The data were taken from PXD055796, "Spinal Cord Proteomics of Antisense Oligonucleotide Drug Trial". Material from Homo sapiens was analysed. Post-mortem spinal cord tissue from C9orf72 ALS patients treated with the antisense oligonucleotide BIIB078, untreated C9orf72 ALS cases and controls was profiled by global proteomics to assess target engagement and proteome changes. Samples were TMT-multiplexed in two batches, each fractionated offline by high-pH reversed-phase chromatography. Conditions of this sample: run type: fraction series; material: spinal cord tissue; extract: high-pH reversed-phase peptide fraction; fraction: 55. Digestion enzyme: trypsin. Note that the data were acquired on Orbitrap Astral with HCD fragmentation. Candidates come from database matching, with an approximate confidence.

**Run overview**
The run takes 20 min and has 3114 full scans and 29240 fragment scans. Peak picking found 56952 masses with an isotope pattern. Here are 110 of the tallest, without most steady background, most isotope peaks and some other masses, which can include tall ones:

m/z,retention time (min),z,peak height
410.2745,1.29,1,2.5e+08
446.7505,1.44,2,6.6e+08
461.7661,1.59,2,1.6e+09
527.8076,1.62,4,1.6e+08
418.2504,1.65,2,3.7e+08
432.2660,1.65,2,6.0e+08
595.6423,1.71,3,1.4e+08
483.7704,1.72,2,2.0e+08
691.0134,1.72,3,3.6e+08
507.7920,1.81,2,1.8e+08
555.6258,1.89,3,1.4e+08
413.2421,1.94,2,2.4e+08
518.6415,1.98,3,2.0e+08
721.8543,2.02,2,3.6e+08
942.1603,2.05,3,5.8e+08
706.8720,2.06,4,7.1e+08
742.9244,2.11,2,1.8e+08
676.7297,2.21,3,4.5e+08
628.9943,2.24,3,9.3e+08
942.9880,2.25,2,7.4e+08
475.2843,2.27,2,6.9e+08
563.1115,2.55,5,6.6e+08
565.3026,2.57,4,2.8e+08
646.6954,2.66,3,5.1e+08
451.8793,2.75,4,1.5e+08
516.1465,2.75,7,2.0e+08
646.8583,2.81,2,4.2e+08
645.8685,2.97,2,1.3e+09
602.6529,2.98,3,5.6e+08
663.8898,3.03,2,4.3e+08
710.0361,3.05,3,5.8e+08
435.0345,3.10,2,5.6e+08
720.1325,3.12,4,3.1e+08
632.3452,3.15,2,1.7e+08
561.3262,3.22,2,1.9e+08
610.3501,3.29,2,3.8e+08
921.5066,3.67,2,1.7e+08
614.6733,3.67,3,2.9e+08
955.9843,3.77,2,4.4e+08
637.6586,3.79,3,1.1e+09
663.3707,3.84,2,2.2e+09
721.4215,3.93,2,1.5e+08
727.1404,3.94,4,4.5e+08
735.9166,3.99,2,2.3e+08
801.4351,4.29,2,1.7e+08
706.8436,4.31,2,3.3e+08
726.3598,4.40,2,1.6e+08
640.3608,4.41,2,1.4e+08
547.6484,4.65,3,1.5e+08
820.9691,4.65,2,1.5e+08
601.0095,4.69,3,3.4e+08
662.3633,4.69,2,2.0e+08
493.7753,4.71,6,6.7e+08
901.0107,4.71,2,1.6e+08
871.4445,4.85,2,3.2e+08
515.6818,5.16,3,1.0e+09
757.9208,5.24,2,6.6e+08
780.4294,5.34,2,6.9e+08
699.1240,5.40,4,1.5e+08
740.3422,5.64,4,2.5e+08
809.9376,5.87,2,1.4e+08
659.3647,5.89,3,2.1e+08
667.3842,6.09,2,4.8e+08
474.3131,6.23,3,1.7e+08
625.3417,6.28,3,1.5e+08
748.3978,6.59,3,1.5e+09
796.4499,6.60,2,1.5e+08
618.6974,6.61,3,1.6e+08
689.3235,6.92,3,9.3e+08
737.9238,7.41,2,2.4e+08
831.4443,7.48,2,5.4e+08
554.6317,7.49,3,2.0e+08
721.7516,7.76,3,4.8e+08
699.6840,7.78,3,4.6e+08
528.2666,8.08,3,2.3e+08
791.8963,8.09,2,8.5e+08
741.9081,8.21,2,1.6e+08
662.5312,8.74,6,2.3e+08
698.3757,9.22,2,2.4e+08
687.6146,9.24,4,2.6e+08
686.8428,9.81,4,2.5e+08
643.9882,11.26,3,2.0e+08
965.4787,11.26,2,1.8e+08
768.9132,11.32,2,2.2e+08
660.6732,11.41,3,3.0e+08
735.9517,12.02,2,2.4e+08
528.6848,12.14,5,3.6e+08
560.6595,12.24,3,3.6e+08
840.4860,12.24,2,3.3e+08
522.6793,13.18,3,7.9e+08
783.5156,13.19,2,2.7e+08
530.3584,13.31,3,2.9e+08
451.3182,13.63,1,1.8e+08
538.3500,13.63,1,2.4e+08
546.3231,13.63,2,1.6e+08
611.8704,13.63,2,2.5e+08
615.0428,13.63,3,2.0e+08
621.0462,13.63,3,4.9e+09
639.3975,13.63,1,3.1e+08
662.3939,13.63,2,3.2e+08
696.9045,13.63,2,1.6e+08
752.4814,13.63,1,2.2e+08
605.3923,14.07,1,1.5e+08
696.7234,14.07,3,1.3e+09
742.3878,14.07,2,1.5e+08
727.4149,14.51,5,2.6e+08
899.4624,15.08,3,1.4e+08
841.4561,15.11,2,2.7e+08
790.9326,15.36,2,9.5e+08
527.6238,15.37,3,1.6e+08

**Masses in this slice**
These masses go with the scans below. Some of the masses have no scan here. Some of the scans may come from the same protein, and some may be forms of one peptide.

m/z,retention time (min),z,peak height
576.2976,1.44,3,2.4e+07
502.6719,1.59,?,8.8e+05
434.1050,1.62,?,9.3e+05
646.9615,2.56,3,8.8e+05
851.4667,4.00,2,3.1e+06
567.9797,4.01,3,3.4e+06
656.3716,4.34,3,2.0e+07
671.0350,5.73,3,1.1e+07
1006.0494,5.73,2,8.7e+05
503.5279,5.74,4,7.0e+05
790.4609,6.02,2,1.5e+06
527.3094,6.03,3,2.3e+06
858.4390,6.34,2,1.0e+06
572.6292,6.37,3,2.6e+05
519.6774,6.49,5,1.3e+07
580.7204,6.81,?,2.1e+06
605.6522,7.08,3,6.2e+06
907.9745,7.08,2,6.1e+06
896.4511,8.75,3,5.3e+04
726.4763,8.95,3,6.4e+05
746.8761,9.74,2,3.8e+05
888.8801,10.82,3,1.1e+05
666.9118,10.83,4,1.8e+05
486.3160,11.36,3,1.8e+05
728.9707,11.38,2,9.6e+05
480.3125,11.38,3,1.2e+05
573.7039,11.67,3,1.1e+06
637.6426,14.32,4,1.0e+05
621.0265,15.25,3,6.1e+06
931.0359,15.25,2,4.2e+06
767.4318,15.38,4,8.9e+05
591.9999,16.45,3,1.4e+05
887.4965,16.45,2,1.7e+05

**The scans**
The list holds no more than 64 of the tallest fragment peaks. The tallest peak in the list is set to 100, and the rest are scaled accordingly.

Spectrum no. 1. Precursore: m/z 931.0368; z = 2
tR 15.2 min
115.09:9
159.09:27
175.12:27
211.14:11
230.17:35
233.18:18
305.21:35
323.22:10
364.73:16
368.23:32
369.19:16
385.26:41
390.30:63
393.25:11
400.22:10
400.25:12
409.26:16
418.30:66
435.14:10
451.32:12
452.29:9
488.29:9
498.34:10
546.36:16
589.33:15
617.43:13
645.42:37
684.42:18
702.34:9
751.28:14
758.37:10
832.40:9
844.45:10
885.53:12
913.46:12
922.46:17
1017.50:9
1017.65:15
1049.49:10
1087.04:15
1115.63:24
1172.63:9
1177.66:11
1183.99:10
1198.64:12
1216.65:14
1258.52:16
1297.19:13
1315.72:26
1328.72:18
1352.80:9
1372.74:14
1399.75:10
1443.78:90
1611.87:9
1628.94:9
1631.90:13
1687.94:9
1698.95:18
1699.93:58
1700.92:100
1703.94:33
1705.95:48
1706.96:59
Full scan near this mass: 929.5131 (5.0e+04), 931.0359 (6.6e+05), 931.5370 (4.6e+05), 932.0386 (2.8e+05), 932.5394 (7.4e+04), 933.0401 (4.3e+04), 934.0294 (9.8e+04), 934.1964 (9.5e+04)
Best match: [TMTpro]-LAGVTALSC[Carbamidomethyl]WLPLR (very strong, 99%)
Source protein: Acyl-protein thioesterase 1 (LYPLA1, O75608)
Interpreted peaks: W immonium = 159.09 | y1 = 175.12 | cleaved tag = 305.21 | y3-NH3 = 368.23 | y3 = 385.26 | a1 = 390.30 | b1 = 418.30 | y4 = 498.34 | b3 = 546.36 | a4 = 617.43 | b4 = 645.42 | y5 = 684.42 | y6 = 844.45 | b9 = 1177.66 | y10-H2O = 1198.64 | y10 = 1216.65 | y11 = 1315.72 | y12 = 1372.74 | y13 = 1443.78

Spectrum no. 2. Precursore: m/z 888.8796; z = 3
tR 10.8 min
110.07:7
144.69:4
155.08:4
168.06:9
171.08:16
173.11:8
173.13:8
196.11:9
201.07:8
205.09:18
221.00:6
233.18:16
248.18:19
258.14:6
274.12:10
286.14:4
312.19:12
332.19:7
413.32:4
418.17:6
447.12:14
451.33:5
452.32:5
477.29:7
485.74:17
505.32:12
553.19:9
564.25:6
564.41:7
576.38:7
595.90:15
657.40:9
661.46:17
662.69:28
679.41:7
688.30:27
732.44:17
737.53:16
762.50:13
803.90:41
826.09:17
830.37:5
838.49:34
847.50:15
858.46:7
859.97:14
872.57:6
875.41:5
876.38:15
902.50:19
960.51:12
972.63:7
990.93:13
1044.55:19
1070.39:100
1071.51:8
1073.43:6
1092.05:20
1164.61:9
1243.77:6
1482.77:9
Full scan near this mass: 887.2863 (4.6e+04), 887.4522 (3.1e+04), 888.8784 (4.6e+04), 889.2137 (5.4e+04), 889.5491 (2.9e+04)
Best match: [TMTpro]-K[TMTpro]ISLPGQMAGTPITPLK[TMTpro] (strong, 90%)
Source protein: Golgi reassembly-stacking protein 2 (GORASP2, Q9H8Y8)
Interpreted peaks: y1 = 451.33 | y2 = 564.41 | y3 = 661.46 | b8++ = 732.44 | b1 = 737.53 | y4 = 762.50 | b11-NH3++ = 838.49 | y6 = 972.63

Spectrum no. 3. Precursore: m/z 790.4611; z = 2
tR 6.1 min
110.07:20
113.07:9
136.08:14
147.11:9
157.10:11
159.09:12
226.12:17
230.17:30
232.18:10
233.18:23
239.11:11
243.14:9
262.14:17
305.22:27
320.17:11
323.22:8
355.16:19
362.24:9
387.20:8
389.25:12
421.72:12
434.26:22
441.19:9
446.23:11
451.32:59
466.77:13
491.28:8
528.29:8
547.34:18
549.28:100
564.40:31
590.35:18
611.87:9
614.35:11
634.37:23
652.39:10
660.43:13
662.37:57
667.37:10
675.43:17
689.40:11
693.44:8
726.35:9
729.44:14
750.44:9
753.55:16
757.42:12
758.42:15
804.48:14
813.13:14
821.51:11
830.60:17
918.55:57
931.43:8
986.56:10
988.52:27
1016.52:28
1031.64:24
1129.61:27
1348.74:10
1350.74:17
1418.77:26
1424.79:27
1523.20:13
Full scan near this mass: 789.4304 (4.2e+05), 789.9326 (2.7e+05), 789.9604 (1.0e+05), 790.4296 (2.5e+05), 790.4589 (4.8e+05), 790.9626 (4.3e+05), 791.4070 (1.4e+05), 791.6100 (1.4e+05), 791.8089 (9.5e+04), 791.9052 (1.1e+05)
Best match: [TMTpro]-EDLPQELK[TMTpro] (very strong, 99%)
Source protein: Tyrosine-protein kinase Fer (FER, P16591)
Interpreted peaks: internal PQ = 226.12 | cleaved tag = 305.22 | internal PQE = 355.16 | b1 = 434.26 | y1 = 451.32 | b2 = 549.28 | y2 = 564.40 | a3 = 634.37 | b3 = 662.37 | y3-H2O = 675.43 | y3 = 693.44 | y4-NH3 = 804.48 | y4 = 821.51 | y5 = 918.55 | a6 = 988.52 | b6 = 1016.52 | y6 = 1031.64 | b7 = 1129.61

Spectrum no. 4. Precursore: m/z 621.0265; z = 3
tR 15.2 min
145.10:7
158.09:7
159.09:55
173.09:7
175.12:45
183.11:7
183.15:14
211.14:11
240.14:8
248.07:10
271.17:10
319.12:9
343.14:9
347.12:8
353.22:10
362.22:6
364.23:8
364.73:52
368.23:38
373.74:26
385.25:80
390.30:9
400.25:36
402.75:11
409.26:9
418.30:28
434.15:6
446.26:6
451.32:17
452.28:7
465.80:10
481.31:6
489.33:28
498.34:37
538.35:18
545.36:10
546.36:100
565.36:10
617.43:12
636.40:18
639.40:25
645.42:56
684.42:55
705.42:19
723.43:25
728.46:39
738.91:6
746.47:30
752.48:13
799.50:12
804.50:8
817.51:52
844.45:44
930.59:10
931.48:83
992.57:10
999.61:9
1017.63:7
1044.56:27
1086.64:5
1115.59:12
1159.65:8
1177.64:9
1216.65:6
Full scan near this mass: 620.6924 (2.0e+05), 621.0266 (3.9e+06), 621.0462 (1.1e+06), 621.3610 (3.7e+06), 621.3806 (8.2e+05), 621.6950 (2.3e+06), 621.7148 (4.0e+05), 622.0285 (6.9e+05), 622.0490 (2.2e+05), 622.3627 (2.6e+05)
The same neutral mass as scan 1, at another charge and at about the same time. Shared peaks include scan 1's b4, b9, y1, y3, y4, y5, y6 and y10.
Best match: [TMTpro]-LAGVTALSC[Carbamidomethyl]WLPLR (very strong, 99%)
Source protein: Acyl-protein thioesterase 1 (LYPLA1, O75608)
Interpreted peaks: internal TA-CO = 145.10 | y1-NH3 = 158.09 | W immonium = 159.09 | internal TA = 173.09 | y1 = 175.12 | internal LP-CO = 183.15 | internal LP = 211.14 | internal SC[Carbamidomethyl] = 248.07 | y2-NH3 = 271.17 | internal C[Carbamidomethyl]W-CO = 319.12 | internal C[Carbamidomethyl]W = 347.12 | y3-NH3 = 368.23 | y3 = 385.25 | a1 = 390.30 | b1 = 418.30 | internal SC[Carbamidomethyl]W = 434.15 | y4-NH3 = 481.31 | b2 = 489.33 | y4 = 498.34 | b3 = 546.36 | a4 = 617.43 | b4 = 645.42 | y5 = 684.42 | b5-H2O = 728.46 | b5 = 746.47 | b6-H2O = 799.50 | b6 = 817.51 | y6 = 844.45 | b7 = 930.59 | y7 = 931.48 | b8-H2O = 999.61 | b8 = 1017.63 | y8 = 1044.56 | y9 = 1115.59 | b9-H2O = 1159.65 | b9 = 1177.64 | y10 = 1216.65
Probable second peptide in the scan: [TMTpro]-FLASVSTVLTSK[TMTpro] [z=3] - y1 = 451.32 | y2 = 538.35 | b2 = 565.36 | b3 = 636.40 | y3 = 639.40 | b4 = 723.43 | y4 = 752.48

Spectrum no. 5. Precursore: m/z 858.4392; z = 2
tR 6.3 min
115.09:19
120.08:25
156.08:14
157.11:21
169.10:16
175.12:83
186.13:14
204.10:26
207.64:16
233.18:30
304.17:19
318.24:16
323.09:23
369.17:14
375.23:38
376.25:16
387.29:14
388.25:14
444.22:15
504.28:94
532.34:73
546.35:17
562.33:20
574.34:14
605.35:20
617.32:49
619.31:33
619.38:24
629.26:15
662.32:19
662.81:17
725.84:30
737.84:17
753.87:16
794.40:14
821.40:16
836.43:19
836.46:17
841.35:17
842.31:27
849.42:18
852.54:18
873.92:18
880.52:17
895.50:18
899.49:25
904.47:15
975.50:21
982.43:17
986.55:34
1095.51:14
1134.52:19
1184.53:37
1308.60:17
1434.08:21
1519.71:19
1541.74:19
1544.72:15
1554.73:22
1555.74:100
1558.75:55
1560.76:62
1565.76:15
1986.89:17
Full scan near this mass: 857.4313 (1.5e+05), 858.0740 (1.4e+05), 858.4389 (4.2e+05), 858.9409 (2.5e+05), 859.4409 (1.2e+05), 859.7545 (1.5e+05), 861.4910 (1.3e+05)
Best match: [TMTpro]-GGLSFETTDESLR (very strong, 99%)
Source protein: Heterogeneous nuclear ribonucleoprotein A1 (HNRNPA1, P09651) (or a close relative)
Interpreted peaks: F immonium = 120.08 | y1-H2O = 157.11 | y1 = 175.12 | y3 = 375.23 | y4 = 504.28 | b3 = 532.34 | y5 = 619.31 | b4 = 619.38 | y7 = 821.40 | precursor-H2O++ = 849.42 | b6 = 895.50 | y10 = 1184.53 | b12 = 1541.74

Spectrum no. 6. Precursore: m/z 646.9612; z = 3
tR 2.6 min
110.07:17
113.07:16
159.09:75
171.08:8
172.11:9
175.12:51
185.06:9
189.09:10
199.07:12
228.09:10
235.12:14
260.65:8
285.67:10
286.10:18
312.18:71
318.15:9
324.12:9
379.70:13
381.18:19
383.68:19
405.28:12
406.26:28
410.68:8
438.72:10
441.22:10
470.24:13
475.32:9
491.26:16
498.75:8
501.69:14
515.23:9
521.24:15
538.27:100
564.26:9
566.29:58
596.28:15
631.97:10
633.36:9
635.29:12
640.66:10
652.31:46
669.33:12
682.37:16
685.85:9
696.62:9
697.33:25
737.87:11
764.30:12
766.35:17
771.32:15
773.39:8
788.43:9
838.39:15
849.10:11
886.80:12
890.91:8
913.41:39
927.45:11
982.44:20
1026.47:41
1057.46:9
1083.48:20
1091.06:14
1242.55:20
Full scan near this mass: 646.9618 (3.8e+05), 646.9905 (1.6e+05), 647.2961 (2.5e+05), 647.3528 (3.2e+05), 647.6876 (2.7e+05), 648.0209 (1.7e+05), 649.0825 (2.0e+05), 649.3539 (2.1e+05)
Best match: [TMTpro]-TC[Carbamidomethyl]MSESTWNPEHR (very strong, 99%)
Source protein: DENN domain-containing protein 4C (DENND4C, Q5VZ89)
Interpreted peaks: H immonium = 110.07 | W immonium = 159.09 | internal ST-H2O = 171.08 | y1 = 175.12 | internal ST = 189.09 | y2 = 312.18 | y5-NH3++ = 318.15 | b1 = 406.26 | y3 = 441.22 | y4-NH3 = 521.24 | y4 = 538.27 | b2 = 566.29 | y5-NH3 = 635.29 | y5 = 652.31 | a3 = 669.33 | b3 = 697.33 | b4-H2O = 766.35 | y6 = 838.39 | b5 = 913.41 | b6-H2O = 982.44 | y8 = 1026.47 | b7-H2O = 1083.48 | y10 = 1242.55

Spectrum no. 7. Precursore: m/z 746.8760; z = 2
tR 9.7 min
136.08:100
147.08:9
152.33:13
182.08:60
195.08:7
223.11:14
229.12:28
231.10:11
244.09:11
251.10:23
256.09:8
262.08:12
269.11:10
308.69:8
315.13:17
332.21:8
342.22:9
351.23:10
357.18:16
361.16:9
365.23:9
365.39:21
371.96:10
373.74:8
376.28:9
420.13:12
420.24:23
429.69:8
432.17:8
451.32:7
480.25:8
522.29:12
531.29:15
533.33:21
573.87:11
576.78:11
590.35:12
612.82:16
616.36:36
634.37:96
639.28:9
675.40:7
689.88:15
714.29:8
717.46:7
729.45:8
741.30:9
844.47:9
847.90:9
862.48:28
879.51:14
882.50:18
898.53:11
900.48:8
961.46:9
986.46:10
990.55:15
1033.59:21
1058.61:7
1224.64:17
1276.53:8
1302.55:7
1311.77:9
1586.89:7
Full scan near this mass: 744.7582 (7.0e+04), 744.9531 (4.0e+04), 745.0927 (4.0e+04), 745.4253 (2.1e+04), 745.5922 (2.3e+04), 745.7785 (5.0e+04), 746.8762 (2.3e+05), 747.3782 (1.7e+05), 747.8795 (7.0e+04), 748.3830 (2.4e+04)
Best match: [TMTpro]-DLTLDQAYSY (very strong, 99%)
Source protein: Tryptophan--tRNA ligase, cytoplasmic (WARS1, P23381)
Interpreted peaks: Y immonium = 136.08 | y1 = 182.08 | internal LD = 229.12 | internal DQ = 244.09 | y2-H2O = 251.10 | y2 = 269.11 | internal DQA = 315.13 | internal LDQ = 357.18 | b1 = 420.24 | y3 = 432.17 | b3-H2O = 616.36 | b3 = 634.37 | b4-H2O = 729.45 | b5-H2O = 844.47 | b5 = 862.48 | b6 = 990.55 | b8 = 1224.64

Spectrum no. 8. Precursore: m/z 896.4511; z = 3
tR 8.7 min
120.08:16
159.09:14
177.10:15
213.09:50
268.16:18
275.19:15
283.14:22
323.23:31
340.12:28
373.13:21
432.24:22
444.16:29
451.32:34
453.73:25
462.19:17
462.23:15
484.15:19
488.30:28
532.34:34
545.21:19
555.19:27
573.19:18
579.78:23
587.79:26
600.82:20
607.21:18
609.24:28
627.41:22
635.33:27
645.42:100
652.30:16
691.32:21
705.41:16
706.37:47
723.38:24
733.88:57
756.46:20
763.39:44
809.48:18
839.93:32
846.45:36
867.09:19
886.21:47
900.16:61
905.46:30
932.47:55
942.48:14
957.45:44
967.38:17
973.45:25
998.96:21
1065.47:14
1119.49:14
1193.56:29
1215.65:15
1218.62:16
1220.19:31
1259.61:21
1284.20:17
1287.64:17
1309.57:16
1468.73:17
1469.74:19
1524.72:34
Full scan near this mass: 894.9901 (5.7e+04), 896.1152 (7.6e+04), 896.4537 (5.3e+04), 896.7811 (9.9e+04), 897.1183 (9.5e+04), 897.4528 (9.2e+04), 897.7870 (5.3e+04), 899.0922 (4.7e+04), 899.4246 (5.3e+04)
Best match: not identified

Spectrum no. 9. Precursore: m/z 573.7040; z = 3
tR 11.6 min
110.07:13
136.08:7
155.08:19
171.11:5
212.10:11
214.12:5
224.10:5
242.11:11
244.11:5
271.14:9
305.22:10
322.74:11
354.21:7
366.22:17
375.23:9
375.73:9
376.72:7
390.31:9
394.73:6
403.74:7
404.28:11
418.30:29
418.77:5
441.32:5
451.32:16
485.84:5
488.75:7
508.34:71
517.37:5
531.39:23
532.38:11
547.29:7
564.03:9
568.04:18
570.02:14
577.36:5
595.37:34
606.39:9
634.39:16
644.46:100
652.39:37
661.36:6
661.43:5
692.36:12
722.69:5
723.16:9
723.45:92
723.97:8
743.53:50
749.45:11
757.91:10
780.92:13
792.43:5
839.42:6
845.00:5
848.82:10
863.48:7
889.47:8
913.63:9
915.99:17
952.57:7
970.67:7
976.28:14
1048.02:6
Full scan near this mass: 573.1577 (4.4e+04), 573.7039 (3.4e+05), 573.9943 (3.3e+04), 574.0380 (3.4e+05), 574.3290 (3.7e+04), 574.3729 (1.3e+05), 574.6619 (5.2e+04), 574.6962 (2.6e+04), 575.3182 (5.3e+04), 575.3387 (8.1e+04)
Best match: [TMTpro]-IILVIGGPGSGK[TMTpro] (very strong, 99%)
Source protein: Adenylate kinase isoenzyme 5 (AK5, Q9Y6K8)
Interpreted peaks: internal GP = 155.08 | internal IG = 171.11 | internal GGP = 212.10 | internal PGS-H2O = 224.10 | internal PGS = 242.11 | y5-H2O++ = 366.22 | y5++ = 375.23 | y6-H2O++ = 394.73 | y6++ = 403.74 | b1 = 418.30 | y1 = 451.32 | y2 = 508.34 | b2 = 531.39 | precursor-NH3+++ = 568.04 | y3-H2O = 577.36 | y3 = 595.37 | y4-H2O = 634.39 | b3 = 644.46 | y4 = 652.39 | b4 = 743.53 | y5 = 749.45 | y7 = 863.48 | b6 = 913.63 | b7 = 970.67

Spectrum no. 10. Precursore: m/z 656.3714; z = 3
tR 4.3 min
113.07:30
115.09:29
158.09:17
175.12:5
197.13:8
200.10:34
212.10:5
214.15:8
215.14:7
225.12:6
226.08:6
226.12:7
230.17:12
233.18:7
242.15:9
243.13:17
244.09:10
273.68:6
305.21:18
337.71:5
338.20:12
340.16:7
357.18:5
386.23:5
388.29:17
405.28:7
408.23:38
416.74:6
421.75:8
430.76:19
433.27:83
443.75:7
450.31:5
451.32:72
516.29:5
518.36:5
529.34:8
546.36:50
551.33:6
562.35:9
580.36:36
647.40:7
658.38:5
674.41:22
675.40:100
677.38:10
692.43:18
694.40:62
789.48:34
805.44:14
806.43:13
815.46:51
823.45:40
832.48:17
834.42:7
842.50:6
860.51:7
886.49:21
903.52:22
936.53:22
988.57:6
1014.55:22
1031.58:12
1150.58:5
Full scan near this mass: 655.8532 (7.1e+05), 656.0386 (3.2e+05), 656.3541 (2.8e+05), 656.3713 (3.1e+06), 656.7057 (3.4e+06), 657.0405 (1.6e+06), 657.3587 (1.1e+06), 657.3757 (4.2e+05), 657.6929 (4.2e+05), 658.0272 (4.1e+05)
Best match: [TMTpro]-QLER[Deamidated]AQLENEK[TMTpro] (strong, 90%)
Source protein: Radixin (RDX, P35241)
Interpreted peaks: internal AQ = 200.10 | internal QL-CO = 214.15 | internal LE-CO = 215.14 | internal LE-H2O = 225.12 | internal EN-H2O = 226.08 | internal QL = 242.15 | internal LE = 243.13 | internal EN = 244.09 | cleaved tag = 305.21 | a1 = 405.28 | b4-NH3++ = 408.23 | b4++ = 416.74 | b1 = 433.27 | b5-NH3++ = 443.75 | y1 = 451.32 | b6++ = 516.29 | a2 = 518.36 | b2 = 546.36 | y2-H2O = 562.35 | y2 = 580.36 | a3 = 647.40 | b3-NH3 = 658.38 | b3 = 675.40 | y3-NH3 = 677.38 | y3 = 694.40 | y4-H2O = 805.44 | y4-NH3 = 806.43 | b4-NH3 = 815.46 | y4 = 823.45 | b4 = 832.48 | b5-NH3 = 886.49 | b5 = 903.52 | y5 = 936.53 | b6-NH3 = 1014.55 | b6 = 1031.58

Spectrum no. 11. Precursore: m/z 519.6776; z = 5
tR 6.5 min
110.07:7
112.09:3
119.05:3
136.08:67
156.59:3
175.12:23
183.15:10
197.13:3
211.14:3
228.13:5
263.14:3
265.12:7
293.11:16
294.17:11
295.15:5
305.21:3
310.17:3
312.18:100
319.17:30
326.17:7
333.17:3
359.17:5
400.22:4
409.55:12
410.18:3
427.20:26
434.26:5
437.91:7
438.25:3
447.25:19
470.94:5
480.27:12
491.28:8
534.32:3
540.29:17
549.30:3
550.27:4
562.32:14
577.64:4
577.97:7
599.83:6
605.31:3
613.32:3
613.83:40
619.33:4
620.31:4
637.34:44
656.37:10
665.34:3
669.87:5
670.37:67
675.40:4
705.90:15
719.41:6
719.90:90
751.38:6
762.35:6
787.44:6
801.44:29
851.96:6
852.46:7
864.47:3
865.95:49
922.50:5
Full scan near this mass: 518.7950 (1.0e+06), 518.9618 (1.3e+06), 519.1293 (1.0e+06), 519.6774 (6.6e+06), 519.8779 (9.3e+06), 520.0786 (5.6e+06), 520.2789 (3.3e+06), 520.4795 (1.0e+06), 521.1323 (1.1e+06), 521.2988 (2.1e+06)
Best match: [TMTpro]-EGAIHREELVYELNPLDHR (very strong, 99%)
Source protein: Complement C4-A (C4A, P0C0L4) (or a close relative)
Interpreted peaks: H immonium = 110.07 | R-NH3 immonium = 112.09 | Y immonium = 136.08 | y2++ = 156.59 | y1 = 175.12 | internal PL-CO = 183.15 | internal PL = 211.14 | internal LN = 228.13 | internal VY = 263.14 | internal YE-CO = 265.12 | internal YE = 293.11 | y2-H2O = 294.17 | y2-NH3 = 295.15 | cleaved tag = 305.21 | y5-H2O++ = 310.17 | y2 = 312.18 | y5++ = 319.17 | internal PLD = 326.17 | b8+++ = 409.55 | y3-NH3 = 410.18 | y3 = 427.20 | b1 = 434.26 | b9+++ = 447.25 | b10+++ = 480.27 | b2 = 491.28 | a3 = 534.32 | y4 = 540.29 | b7++ = 549.30 | b3 = 562.32 | b12+++ = 577.64 | b12+++ M+1 = 577.97 | b8-NH3++ = 605.31 | b8++ = 613.83 | y5-H2O = 619.33 | y5-NH3 = 620.31 | y5 = 637.34 | b9++ = 670.37 | b4 = 675.40 | b10++ = 719.90 | y6 = 751.38 | b11++ = 801.44 | y7 = 864.47 | b12++ = 865.95 | b13++ = 922.50

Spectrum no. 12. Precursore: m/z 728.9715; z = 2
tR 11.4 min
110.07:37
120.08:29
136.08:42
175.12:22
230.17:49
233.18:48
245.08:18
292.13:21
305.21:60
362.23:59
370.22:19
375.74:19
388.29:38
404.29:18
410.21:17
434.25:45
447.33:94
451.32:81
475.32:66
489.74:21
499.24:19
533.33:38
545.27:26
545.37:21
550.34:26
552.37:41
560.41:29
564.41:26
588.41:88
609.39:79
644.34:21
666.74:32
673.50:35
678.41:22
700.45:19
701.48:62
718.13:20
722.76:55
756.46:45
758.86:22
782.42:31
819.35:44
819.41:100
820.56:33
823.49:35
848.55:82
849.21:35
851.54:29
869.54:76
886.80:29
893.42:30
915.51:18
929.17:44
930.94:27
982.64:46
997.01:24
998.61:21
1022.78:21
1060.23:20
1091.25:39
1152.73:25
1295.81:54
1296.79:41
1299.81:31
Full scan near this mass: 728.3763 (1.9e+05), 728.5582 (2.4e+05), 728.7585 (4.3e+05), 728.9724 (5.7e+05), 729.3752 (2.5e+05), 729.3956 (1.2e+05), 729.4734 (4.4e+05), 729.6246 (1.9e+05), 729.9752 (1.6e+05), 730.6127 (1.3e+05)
Best match: [TMTpro]-GILLFGTK[TMTpro] (very strong, 99%)
Source protein: Very long-chain specific acyl-CoA dehydrogenase, mitochondrial (ACADVL, P49748)
Interpreted peaks: F immonium = 120.08 | cleaved tag = 305.21 | b1 = 362.23 | y4-NH3++ = 370.22 | a2 = 447.33 | y1 = 451.32 | b2 = 475.32 | y2 = 552.37 | a3 = 560.41 | b3 = 588.41 | y3 = 609.39 | b4 = 701.48 | y4 = 756.46 | a5 = 820.56 | b5 = 848.55 | y5-H2O = 851.54 | y5 = 869.54 | y6 = 982.64

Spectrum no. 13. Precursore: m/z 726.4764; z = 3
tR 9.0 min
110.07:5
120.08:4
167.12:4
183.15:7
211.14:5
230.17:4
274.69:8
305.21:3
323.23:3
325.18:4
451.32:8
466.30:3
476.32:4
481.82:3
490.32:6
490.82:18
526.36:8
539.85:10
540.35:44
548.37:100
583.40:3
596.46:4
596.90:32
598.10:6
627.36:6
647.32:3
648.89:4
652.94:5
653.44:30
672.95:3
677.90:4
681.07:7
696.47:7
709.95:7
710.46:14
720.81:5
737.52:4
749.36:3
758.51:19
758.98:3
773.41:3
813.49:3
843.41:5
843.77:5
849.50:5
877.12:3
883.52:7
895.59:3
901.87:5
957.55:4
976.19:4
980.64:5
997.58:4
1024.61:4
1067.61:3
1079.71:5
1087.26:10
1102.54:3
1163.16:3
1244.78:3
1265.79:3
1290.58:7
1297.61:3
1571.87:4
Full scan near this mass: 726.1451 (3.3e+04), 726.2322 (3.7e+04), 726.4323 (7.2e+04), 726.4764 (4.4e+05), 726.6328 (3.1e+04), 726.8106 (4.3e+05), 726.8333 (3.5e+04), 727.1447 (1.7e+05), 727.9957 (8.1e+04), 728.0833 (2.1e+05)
Best match: [TMTpro]-K[TMTpro]SGVVLLNPIPK[TMTpro] (very strong, 99%)
Source protein: Tyrosine-protein kinase Fer (FER, P16591)
Interpreted peaks: internal PI-CO = 183.15 | internal PI = 211.14 | y2++ = 274.69 | cleaved tag = 305.21 | internal LNP = 325.18 | y1 = 451.32 | b4-H2O++ = 481.82 | b4++ = 490.82 | b5++ = 540.35 | y2 = 548.37 | b6++ = 596.90 | b7++ = 653.44 | b8++ = 710.46 | precursor-NH3+++ = 720.81 | b1 = 737.52 | y4 = 758.51 | b9++ = 758.98 | b4 = 980.64 | b5 = 1079.71

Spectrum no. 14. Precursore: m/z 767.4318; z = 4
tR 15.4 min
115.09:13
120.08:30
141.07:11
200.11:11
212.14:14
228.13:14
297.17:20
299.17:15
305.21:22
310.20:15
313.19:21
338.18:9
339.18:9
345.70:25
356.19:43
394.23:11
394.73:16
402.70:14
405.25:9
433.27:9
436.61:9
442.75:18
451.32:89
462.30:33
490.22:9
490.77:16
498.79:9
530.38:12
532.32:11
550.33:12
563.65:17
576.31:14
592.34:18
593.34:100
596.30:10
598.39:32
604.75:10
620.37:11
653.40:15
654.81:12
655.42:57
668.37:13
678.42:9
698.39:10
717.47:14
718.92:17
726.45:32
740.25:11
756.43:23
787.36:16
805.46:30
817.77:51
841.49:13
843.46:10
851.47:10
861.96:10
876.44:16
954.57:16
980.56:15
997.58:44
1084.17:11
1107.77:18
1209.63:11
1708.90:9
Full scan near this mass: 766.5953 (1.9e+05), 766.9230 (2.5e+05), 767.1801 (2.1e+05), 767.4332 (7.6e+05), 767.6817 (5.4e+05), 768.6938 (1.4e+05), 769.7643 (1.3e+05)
Best match: unidentified

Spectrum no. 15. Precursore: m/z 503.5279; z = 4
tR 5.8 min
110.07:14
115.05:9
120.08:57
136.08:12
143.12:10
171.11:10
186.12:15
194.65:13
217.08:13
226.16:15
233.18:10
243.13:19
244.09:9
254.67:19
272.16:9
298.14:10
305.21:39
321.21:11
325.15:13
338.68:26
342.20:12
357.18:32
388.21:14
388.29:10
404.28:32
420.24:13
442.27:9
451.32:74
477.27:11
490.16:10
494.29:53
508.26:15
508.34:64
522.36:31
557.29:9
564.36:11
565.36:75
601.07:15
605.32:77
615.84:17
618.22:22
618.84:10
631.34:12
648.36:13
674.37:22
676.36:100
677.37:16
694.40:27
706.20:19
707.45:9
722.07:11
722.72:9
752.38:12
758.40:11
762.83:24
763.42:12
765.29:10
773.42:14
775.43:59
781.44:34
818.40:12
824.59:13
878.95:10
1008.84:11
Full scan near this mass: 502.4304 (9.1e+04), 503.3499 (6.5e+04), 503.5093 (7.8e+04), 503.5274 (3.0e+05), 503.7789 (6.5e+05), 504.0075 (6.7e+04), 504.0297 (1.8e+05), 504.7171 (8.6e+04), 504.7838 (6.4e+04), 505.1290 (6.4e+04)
Best match: [TMTpro]-DGQAVLENVSEGGK[TMTpro] (very strong, 99%)
Source protein: N-acylglucosamine 2-epimerase (RENBP, P51606)
Interpreted peaks: internal GG = 115.05 | internal AV-CO = 143.12 | internal AV = 171.11 | internal SE = 217.08 | y1++ = 226.16 | internal LE = 243.13 | internal EN = 244.09 | y2++ = 254.67 | cleaved tag = 305.21 | internal VLE = 342.20 | internal LEN = 357.18 | b1 = 420.24 | y1 = 451.32 | b2 = 477.27 | y2 = 508.34 | y3 = 565.36 | b3 = 605.32 | y9++ = 618.84 | a4 = 648.36 | b4 = 676.36 | y4-NH3 = 677.37 | y4 = 694.40 | b5-NH3 = 758.40 | y5-H2O = 763.42 | b5 = 775.43 | y5 = 781.44

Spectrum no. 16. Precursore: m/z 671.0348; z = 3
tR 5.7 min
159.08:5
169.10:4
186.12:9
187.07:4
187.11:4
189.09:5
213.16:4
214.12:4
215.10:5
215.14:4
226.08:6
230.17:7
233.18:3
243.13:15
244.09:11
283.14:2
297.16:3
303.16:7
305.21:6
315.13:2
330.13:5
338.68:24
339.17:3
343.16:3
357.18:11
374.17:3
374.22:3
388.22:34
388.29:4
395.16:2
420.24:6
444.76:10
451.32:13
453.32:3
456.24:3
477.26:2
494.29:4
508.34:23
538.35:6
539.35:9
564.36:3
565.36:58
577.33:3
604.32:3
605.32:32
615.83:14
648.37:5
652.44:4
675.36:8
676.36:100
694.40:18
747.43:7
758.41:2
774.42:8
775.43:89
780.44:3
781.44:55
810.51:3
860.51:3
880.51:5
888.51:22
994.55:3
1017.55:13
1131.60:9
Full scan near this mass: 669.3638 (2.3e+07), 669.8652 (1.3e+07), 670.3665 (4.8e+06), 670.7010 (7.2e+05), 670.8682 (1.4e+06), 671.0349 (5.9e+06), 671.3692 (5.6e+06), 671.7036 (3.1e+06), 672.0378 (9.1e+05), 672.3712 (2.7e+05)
Same neutral mass as scan 15, in a different charge state and at about the same time. The peaks in common include that scan's b3, b4, b5, y1, y2, y3, y4 and y5.
Best match: [TMTpro]-DGQAVLENVSEGGK[TMTpro] (very strong, 99%)
Source protein: N-acylglucosamine 2-epimerase (RENBP, P51606)
Interpreted peaks: internal EG-CO = 159.08 | internal VS-H2O = 169.10 | internal NV-CO = 186.12 | internal EG = 187.07 | internal VS = 187.11 | internal VL = 213.16 | internal NV = 214.12 | internal LE-CO = 215.14 | internal EN-H2O = 226.08 | internal LE = 243.13 | internal EN = 244.09 | cleaved tag = 305.21 | internal ENV = 343.16 | internal LEN = 357.18 | b1 = 420.24 | y1 = 451.32 | internal VLEN = 456.24 | b2 = 477.26 | y2 = 508.34 | y3 = 565.36 | a3 = 577.33 | b3 = 605.32 | a4 = 648.37 | b4 = 676.36 | y4 = 694.40 | a5 = 747.43 | b5-NH3 = 758.41 | b5 = 775.43 | y5 = 781.44 | a6 = 860.51 | y6 = 880.51 | b6 = 888.51 | y7 = 994.55 | b7 = 1017.55 | b8 = 1131.60

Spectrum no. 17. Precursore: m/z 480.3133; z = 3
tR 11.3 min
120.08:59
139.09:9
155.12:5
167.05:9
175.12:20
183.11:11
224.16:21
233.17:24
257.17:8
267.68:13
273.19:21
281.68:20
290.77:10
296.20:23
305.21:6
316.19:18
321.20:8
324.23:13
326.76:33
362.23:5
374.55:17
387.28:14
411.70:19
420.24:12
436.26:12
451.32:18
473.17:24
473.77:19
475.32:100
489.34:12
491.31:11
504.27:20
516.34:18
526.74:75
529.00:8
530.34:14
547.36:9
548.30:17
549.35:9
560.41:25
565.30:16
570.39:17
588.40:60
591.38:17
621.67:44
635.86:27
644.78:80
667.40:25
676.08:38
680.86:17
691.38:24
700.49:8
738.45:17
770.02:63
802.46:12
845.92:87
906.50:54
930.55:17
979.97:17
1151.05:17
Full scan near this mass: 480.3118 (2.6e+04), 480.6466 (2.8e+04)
Relative to scan 12, the neutral mass is about 18.01 Da lighter. Recurring here: that scan's b1, b2, b3 and y1. Moved by the same mass: that scan's y3 to 591.38, y4 to 738.45.
Best match: [TMTpro]-GILLFGT[Dehydrated]K[TMTpro] (strong, 90%)
Source protein: Very long-chain specific acyl-CoA dehydrogenase, mitochondrial (ACADVL, P49748)
Interpreted peaks: F immonium = 120.08 | y2++ = 267.68 | y3++ = 296.20 | cleaved tag = 305.21 | b1 = 362.23 | y1 = 451.32 | b2 = 475.32 | y2-H2O = 516.34 | y7-H2O++ = 530.34 | a3 = 560.41 | b3-H2O = 570.39 | b3 = 588.40 | y3 = 591.38 | y4 = 738.45

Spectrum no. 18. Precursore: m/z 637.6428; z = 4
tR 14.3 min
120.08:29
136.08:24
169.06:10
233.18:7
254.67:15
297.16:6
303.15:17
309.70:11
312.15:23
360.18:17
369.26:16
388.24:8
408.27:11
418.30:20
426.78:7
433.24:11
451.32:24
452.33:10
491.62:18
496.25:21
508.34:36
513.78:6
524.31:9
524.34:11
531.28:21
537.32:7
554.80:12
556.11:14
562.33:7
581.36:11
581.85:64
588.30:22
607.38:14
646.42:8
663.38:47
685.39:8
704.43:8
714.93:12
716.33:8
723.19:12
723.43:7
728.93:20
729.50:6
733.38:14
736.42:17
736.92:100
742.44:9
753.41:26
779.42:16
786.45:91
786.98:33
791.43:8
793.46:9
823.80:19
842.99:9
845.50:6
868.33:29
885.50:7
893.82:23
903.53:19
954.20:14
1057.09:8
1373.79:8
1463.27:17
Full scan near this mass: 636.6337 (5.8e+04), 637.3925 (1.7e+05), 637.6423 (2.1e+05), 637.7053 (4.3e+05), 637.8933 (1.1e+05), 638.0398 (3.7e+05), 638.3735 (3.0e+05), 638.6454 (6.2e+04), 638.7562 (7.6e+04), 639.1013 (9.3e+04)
Best match: [TMTpro]-NK[TMTpro]PVDYFVLILQGK[TMTpro] at M+1 (very strong, 99%)
Source protein: Metal transporter CNNM2 (CNNM2, Q9H8M5)
Interpreted peaks: F immonium = 120.08 | Y immonium = 136.08 | y2++ = 254.67 | internal PVD = 312.15 | y1 = 451.32 | y2 = 508.34 | b4++ = 524.34 | b5++ = 581.85 | b6++ = 663.38 | b7++ = 736.92 | b8++ = 786.45 | b9++ = 842.99

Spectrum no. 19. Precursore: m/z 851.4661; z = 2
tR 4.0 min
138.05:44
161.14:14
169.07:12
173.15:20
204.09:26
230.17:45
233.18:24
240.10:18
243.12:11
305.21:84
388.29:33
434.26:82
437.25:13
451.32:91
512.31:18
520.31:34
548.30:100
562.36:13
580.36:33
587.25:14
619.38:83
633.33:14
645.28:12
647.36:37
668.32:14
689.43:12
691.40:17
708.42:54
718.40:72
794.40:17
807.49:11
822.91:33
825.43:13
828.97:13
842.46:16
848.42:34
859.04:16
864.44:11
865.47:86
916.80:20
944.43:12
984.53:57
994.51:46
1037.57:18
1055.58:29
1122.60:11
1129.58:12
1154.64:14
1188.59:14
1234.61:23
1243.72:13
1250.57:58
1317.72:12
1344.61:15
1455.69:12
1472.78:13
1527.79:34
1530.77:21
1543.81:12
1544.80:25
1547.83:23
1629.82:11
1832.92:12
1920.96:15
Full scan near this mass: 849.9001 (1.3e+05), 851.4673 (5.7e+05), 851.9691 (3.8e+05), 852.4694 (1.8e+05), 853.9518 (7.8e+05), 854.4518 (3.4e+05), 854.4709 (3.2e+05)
Best match: [TMTpro]-ENVAFEQEK[TMTpro] (very strong, 99%)
Source protein: Serine beta-lactamase-like protein LACTB, mitochondrial (LACTB, P83111)
Interpreted peaks: cleaved tag = 305.21 | b1 = 434.26 | y1 = 451.32 | b2 = 548.30 | y2-H2O = 562.36 | y2 = 580.36 | a3 = 619.38 | b3 = 647.36 | y3-NH3 = 691.40 | y3 = 708.42 | b4 = 718.40 | precursor-H2O++ = 842.46 | b5 = 865.47 | y5 = 984.53 | b6 = 994.51 | y6 = 1055.58 | y7 = 1154.64

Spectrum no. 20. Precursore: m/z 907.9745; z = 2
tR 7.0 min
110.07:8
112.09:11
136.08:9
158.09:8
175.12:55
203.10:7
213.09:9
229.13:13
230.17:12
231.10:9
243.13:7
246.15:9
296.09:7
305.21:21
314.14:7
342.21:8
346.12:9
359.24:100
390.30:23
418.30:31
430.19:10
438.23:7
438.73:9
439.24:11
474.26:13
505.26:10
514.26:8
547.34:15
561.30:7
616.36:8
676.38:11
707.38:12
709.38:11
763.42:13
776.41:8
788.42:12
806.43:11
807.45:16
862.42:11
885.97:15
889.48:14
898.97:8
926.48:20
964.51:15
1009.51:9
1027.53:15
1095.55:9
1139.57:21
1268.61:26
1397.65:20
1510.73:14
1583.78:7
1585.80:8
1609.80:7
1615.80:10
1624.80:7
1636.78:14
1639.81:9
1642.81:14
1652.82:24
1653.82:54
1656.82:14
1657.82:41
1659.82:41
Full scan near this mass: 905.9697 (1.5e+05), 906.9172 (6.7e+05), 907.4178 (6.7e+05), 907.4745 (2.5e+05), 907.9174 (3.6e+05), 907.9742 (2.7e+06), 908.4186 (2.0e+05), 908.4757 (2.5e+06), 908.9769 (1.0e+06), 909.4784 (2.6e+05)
Best match: [TMTpro]-LEESYTLNSDLAR (very strong, 99%)
Source protein: Leukocyte elastase inhibitor (SERPINB1, P30740)
Interpreted peaks: R-NH3 immonium = 112.09 | Y immonium = 136.08 | y1-NH3 = 158.09 | y1 = 175.12 | y2-NH3 = 229.13 | y2 = 246.15 | cleaved tag = 305.21 | y3-NH3 = 342.21 | internal EES = 346.12 | y3 = 359.24 | a1 = 390.30 | b1 = 418.30 | internal LNSD = 430.19 | y4 = 474.26 | b2 = 547.34 | y5 = 561.30 | b3 = 676.38 | b4 = 763.42 | y7 = 788.42 | y8 = 889.48 | precursor-H2O++ = 898.97 | b5 = 926.48 | b6-H2O = 1009.51 | b6 = 1027.53 | y10 = 1139.57 | y11 = 1268.61 | y12 = 1397.65

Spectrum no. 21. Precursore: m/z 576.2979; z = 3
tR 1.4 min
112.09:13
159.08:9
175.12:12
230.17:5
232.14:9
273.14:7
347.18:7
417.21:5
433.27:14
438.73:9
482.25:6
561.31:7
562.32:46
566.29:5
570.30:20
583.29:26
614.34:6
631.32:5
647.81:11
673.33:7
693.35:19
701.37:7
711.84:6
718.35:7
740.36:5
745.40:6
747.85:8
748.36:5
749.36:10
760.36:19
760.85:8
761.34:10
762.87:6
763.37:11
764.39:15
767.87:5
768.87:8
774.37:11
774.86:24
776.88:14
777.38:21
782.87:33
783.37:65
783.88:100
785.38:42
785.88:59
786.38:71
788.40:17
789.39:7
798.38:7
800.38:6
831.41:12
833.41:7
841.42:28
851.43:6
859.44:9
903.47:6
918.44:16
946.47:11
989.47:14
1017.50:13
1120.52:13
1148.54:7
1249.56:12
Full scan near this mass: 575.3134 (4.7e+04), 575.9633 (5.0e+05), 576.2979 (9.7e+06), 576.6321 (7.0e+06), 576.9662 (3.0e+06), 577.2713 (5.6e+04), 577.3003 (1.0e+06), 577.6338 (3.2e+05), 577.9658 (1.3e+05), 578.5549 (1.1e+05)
Best match: [TMTpro]-QEMASASSSQR[Dimethyl]GR (strong, 85%)
Source protein: Heterogeneous nuclear ribonucleoprotein A1 (HNRNPA1, P09651) (or a close relative)
Interpreted peaks: R-NH3 immonium = 112.09 | y1 = 175.12 | y2 = 232.14 | b1 = 433.27 | y8++ = 438.73 | y9++ = 482.25 | b2 = 562.32 | precursor-H2O+++ = 570.30 | y11++ = 583.29 | y5-NH3 = 614.34 | y12++ = 647.81 | b3 = 693.35 | y6-NH3 = 701.37 | b11++ = 748.36 | b4 = 764.39 | b12++ = 776.88 | b12++ M+1 = 777.38 | y7-NH3 = 788.40 | b5-H2O = 833.41 | b5 = 851.43 | y8-NH3 = 859.44 | y9-NH3 = 946.47 | y10-NH3 = 1017.50 | y11-NH3 = 1148.54

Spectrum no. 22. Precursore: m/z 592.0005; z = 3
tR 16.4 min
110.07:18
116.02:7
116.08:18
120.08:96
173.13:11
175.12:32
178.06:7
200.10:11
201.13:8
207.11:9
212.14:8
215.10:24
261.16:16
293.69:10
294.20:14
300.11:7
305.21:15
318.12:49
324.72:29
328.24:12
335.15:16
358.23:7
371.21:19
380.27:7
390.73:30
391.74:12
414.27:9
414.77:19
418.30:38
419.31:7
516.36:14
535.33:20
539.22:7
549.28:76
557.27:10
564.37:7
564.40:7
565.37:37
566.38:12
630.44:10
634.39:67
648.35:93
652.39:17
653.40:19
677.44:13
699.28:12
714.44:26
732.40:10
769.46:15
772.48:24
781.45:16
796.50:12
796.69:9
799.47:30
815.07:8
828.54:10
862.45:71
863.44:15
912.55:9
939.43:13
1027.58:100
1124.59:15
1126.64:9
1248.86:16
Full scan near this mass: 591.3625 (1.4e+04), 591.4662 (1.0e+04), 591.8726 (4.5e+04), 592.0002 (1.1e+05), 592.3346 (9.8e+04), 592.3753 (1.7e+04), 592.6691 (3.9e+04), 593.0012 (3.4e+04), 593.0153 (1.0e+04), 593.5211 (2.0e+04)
Best match: [TMTpro]-IFSFLDVVTLC[Carbamidomethyl]R (very strong, 99%)
Source protein: F-box/LRR-repeat protein 20 (FBXL20, Q96IG2)
Interpreted peaks: F immonium = 120.08 | internal VT-CO = 173.13 | y1 = 175.12 | internal VT = 201.13 | internal DV = 215.10 | internal FL = 261.16 | cleaved tag = 305.21 | y2-NH3 = 318.12 | y2 = 335.15 | b1 = 418.30 | y4 = 549.28 | b2 = 565.37 | b3-H2O = 634.39 | y5 = 648.35 | b3 = 652.39 | b4-H2O = 781.45 | b4 = 799.47 | y7 = 862.45 | b5 = 912.55 | b6 = 1027.58 | b7 = 1126.64

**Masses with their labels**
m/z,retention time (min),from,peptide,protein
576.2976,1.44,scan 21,[TMTpro]-QEMASASSSQR[Dimethyl]GR,HNRNPA1 (or a close relative)
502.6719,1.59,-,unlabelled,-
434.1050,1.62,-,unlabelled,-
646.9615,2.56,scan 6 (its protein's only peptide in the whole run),[TMTpro]-TC[Carbamidomethyl]MSESTWNPEHR,DENND4C (rests on one peptide)
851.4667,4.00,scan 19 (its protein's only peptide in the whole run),[TMTpro]-ENVAFEQEK[TMTpro],LACTB (rests on one peptide)
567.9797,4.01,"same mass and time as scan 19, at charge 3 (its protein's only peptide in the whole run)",[TMTpro]-ENVAFEQEK[TMTpro],LACTB (rests on one peptide)
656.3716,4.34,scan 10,[TMTpro]-QLER[Deamidated]AQLENEK[TMTpro],RDX
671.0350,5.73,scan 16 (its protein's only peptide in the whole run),[TMTpro]-DGQAVLENVSEGGK[TMTpro],RENBP (rests on one peptide)
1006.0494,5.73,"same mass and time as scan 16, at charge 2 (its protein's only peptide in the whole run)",[TMTpro]-DGQAVLENVSEGGK[TMTpro],RENBP (rests on one peptide)
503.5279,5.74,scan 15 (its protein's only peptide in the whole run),[TMTpro]-DGQAVLENVSEGGK[TMTpro],RENBP (rests on one peptide)
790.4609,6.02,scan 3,[TMTpro]-EDLPQELK[TMTpro],FER
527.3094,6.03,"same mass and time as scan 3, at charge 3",[TMTpro]-EDLPQELK[TMTpro],FER
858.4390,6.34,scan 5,[TMTpro]-GGLSFETTDESLR,HNRNPA1 (or a close relative)
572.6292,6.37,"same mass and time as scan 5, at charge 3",[TMTpro]-GGLSFETTDESLR,HNRNPA1 (or a close relative)
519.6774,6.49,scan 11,[TMTpro]-EGAIHREELVYELNPLDHR,C4A (or a close relative)
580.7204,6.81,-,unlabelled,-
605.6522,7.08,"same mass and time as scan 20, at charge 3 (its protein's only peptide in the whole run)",[TMTpro]-LEESYTLNSDLAR,SERPINB1 (rests on one peptide)
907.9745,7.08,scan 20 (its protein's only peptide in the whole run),[TMTpro]-LEESYTLNSDLAR,SERPINB1 (rests on one peptide)
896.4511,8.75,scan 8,unlabelled,-
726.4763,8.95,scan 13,[TMTpro]-K[TMTpro]SGVVLLNPIPK[TMTpro],FER
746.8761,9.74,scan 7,[TMTpro]-DLTLDQAYSY,WARS1
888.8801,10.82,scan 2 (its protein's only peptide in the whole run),[TMTpro]-K[TMTpro]ISLPGQMAGTPITPLK[TMTpro],GORASP2 (rests on one peptide)
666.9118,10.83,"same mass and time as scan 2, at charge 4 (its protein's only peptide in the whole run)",[TMTpro]-K[TMTpro]ISLPGQMAGTPITPLK[TMTpro],GORASP2 (rests on one peptide)
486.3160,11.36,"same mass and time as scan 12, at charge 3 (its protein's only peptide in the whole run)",[TMTpro]-GILLFGTK[TMTpro],ACADVL (rests on one peptide)
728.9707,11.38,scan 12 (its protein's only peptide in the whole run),[TMTpro]-GILLFGTK[TMTpro],ACADVL (rests on one peptide)
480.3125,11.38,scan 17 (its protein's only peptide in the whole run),[TMTpro]-GILLFGT[Dehydrated]K[TMTpro],ACADVL (rests on one peptide)
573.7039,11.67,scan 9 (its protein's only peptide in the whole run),[TMTpro]-IILVIGGPGSGK[TMTpro],AK5 (rests on one peptide)
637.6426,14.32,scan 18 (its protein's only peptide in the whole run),[TMTpro]-NK[TMTpro]PVDYFVLILQGK[TMTpro] at M+1,CNNM2 (rests on one peptide)
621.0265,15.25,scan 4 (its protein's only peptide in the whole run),[TMTpro]-LAGVTALSC[Carbamidomethyl]WLPLR,LYPLA1 (rests on one peptide)
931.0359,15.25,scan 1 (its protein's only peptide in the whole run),[TMTpro]-LAGVTALSC[Carbamidomethyl]WLPLR,LYPLA1 (rests on one peptide)
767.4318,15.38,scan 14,unlabelled,-
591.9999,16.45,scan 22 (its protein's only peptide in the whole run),[TMTpro]-IFSFLDVVTLC[Carbamidomethyl]R,FBXL20 (rests on one peptide)
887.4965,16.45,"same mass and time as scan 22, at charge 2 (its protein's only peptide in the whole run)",[TMTpro]-IFSFLDVVTLC[Carbamidomethyl]R,FBXL20 (rests on one peptide)

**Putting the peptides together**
- Scans 3 and 13: 2 peptides of Tyrosine-protein kinase Fer (FER, P16591). These scans cover residues 541-552 and 595-602 of its 822 residues.
- Scans 5 and 21: 2 peptides of Heterogeneous nuclear ribonucleoprotein A1 (HNRNPA1, P09651). These scans cover residues 19-31 and 184-196 of its 372 residues. Each could also come from a close relative.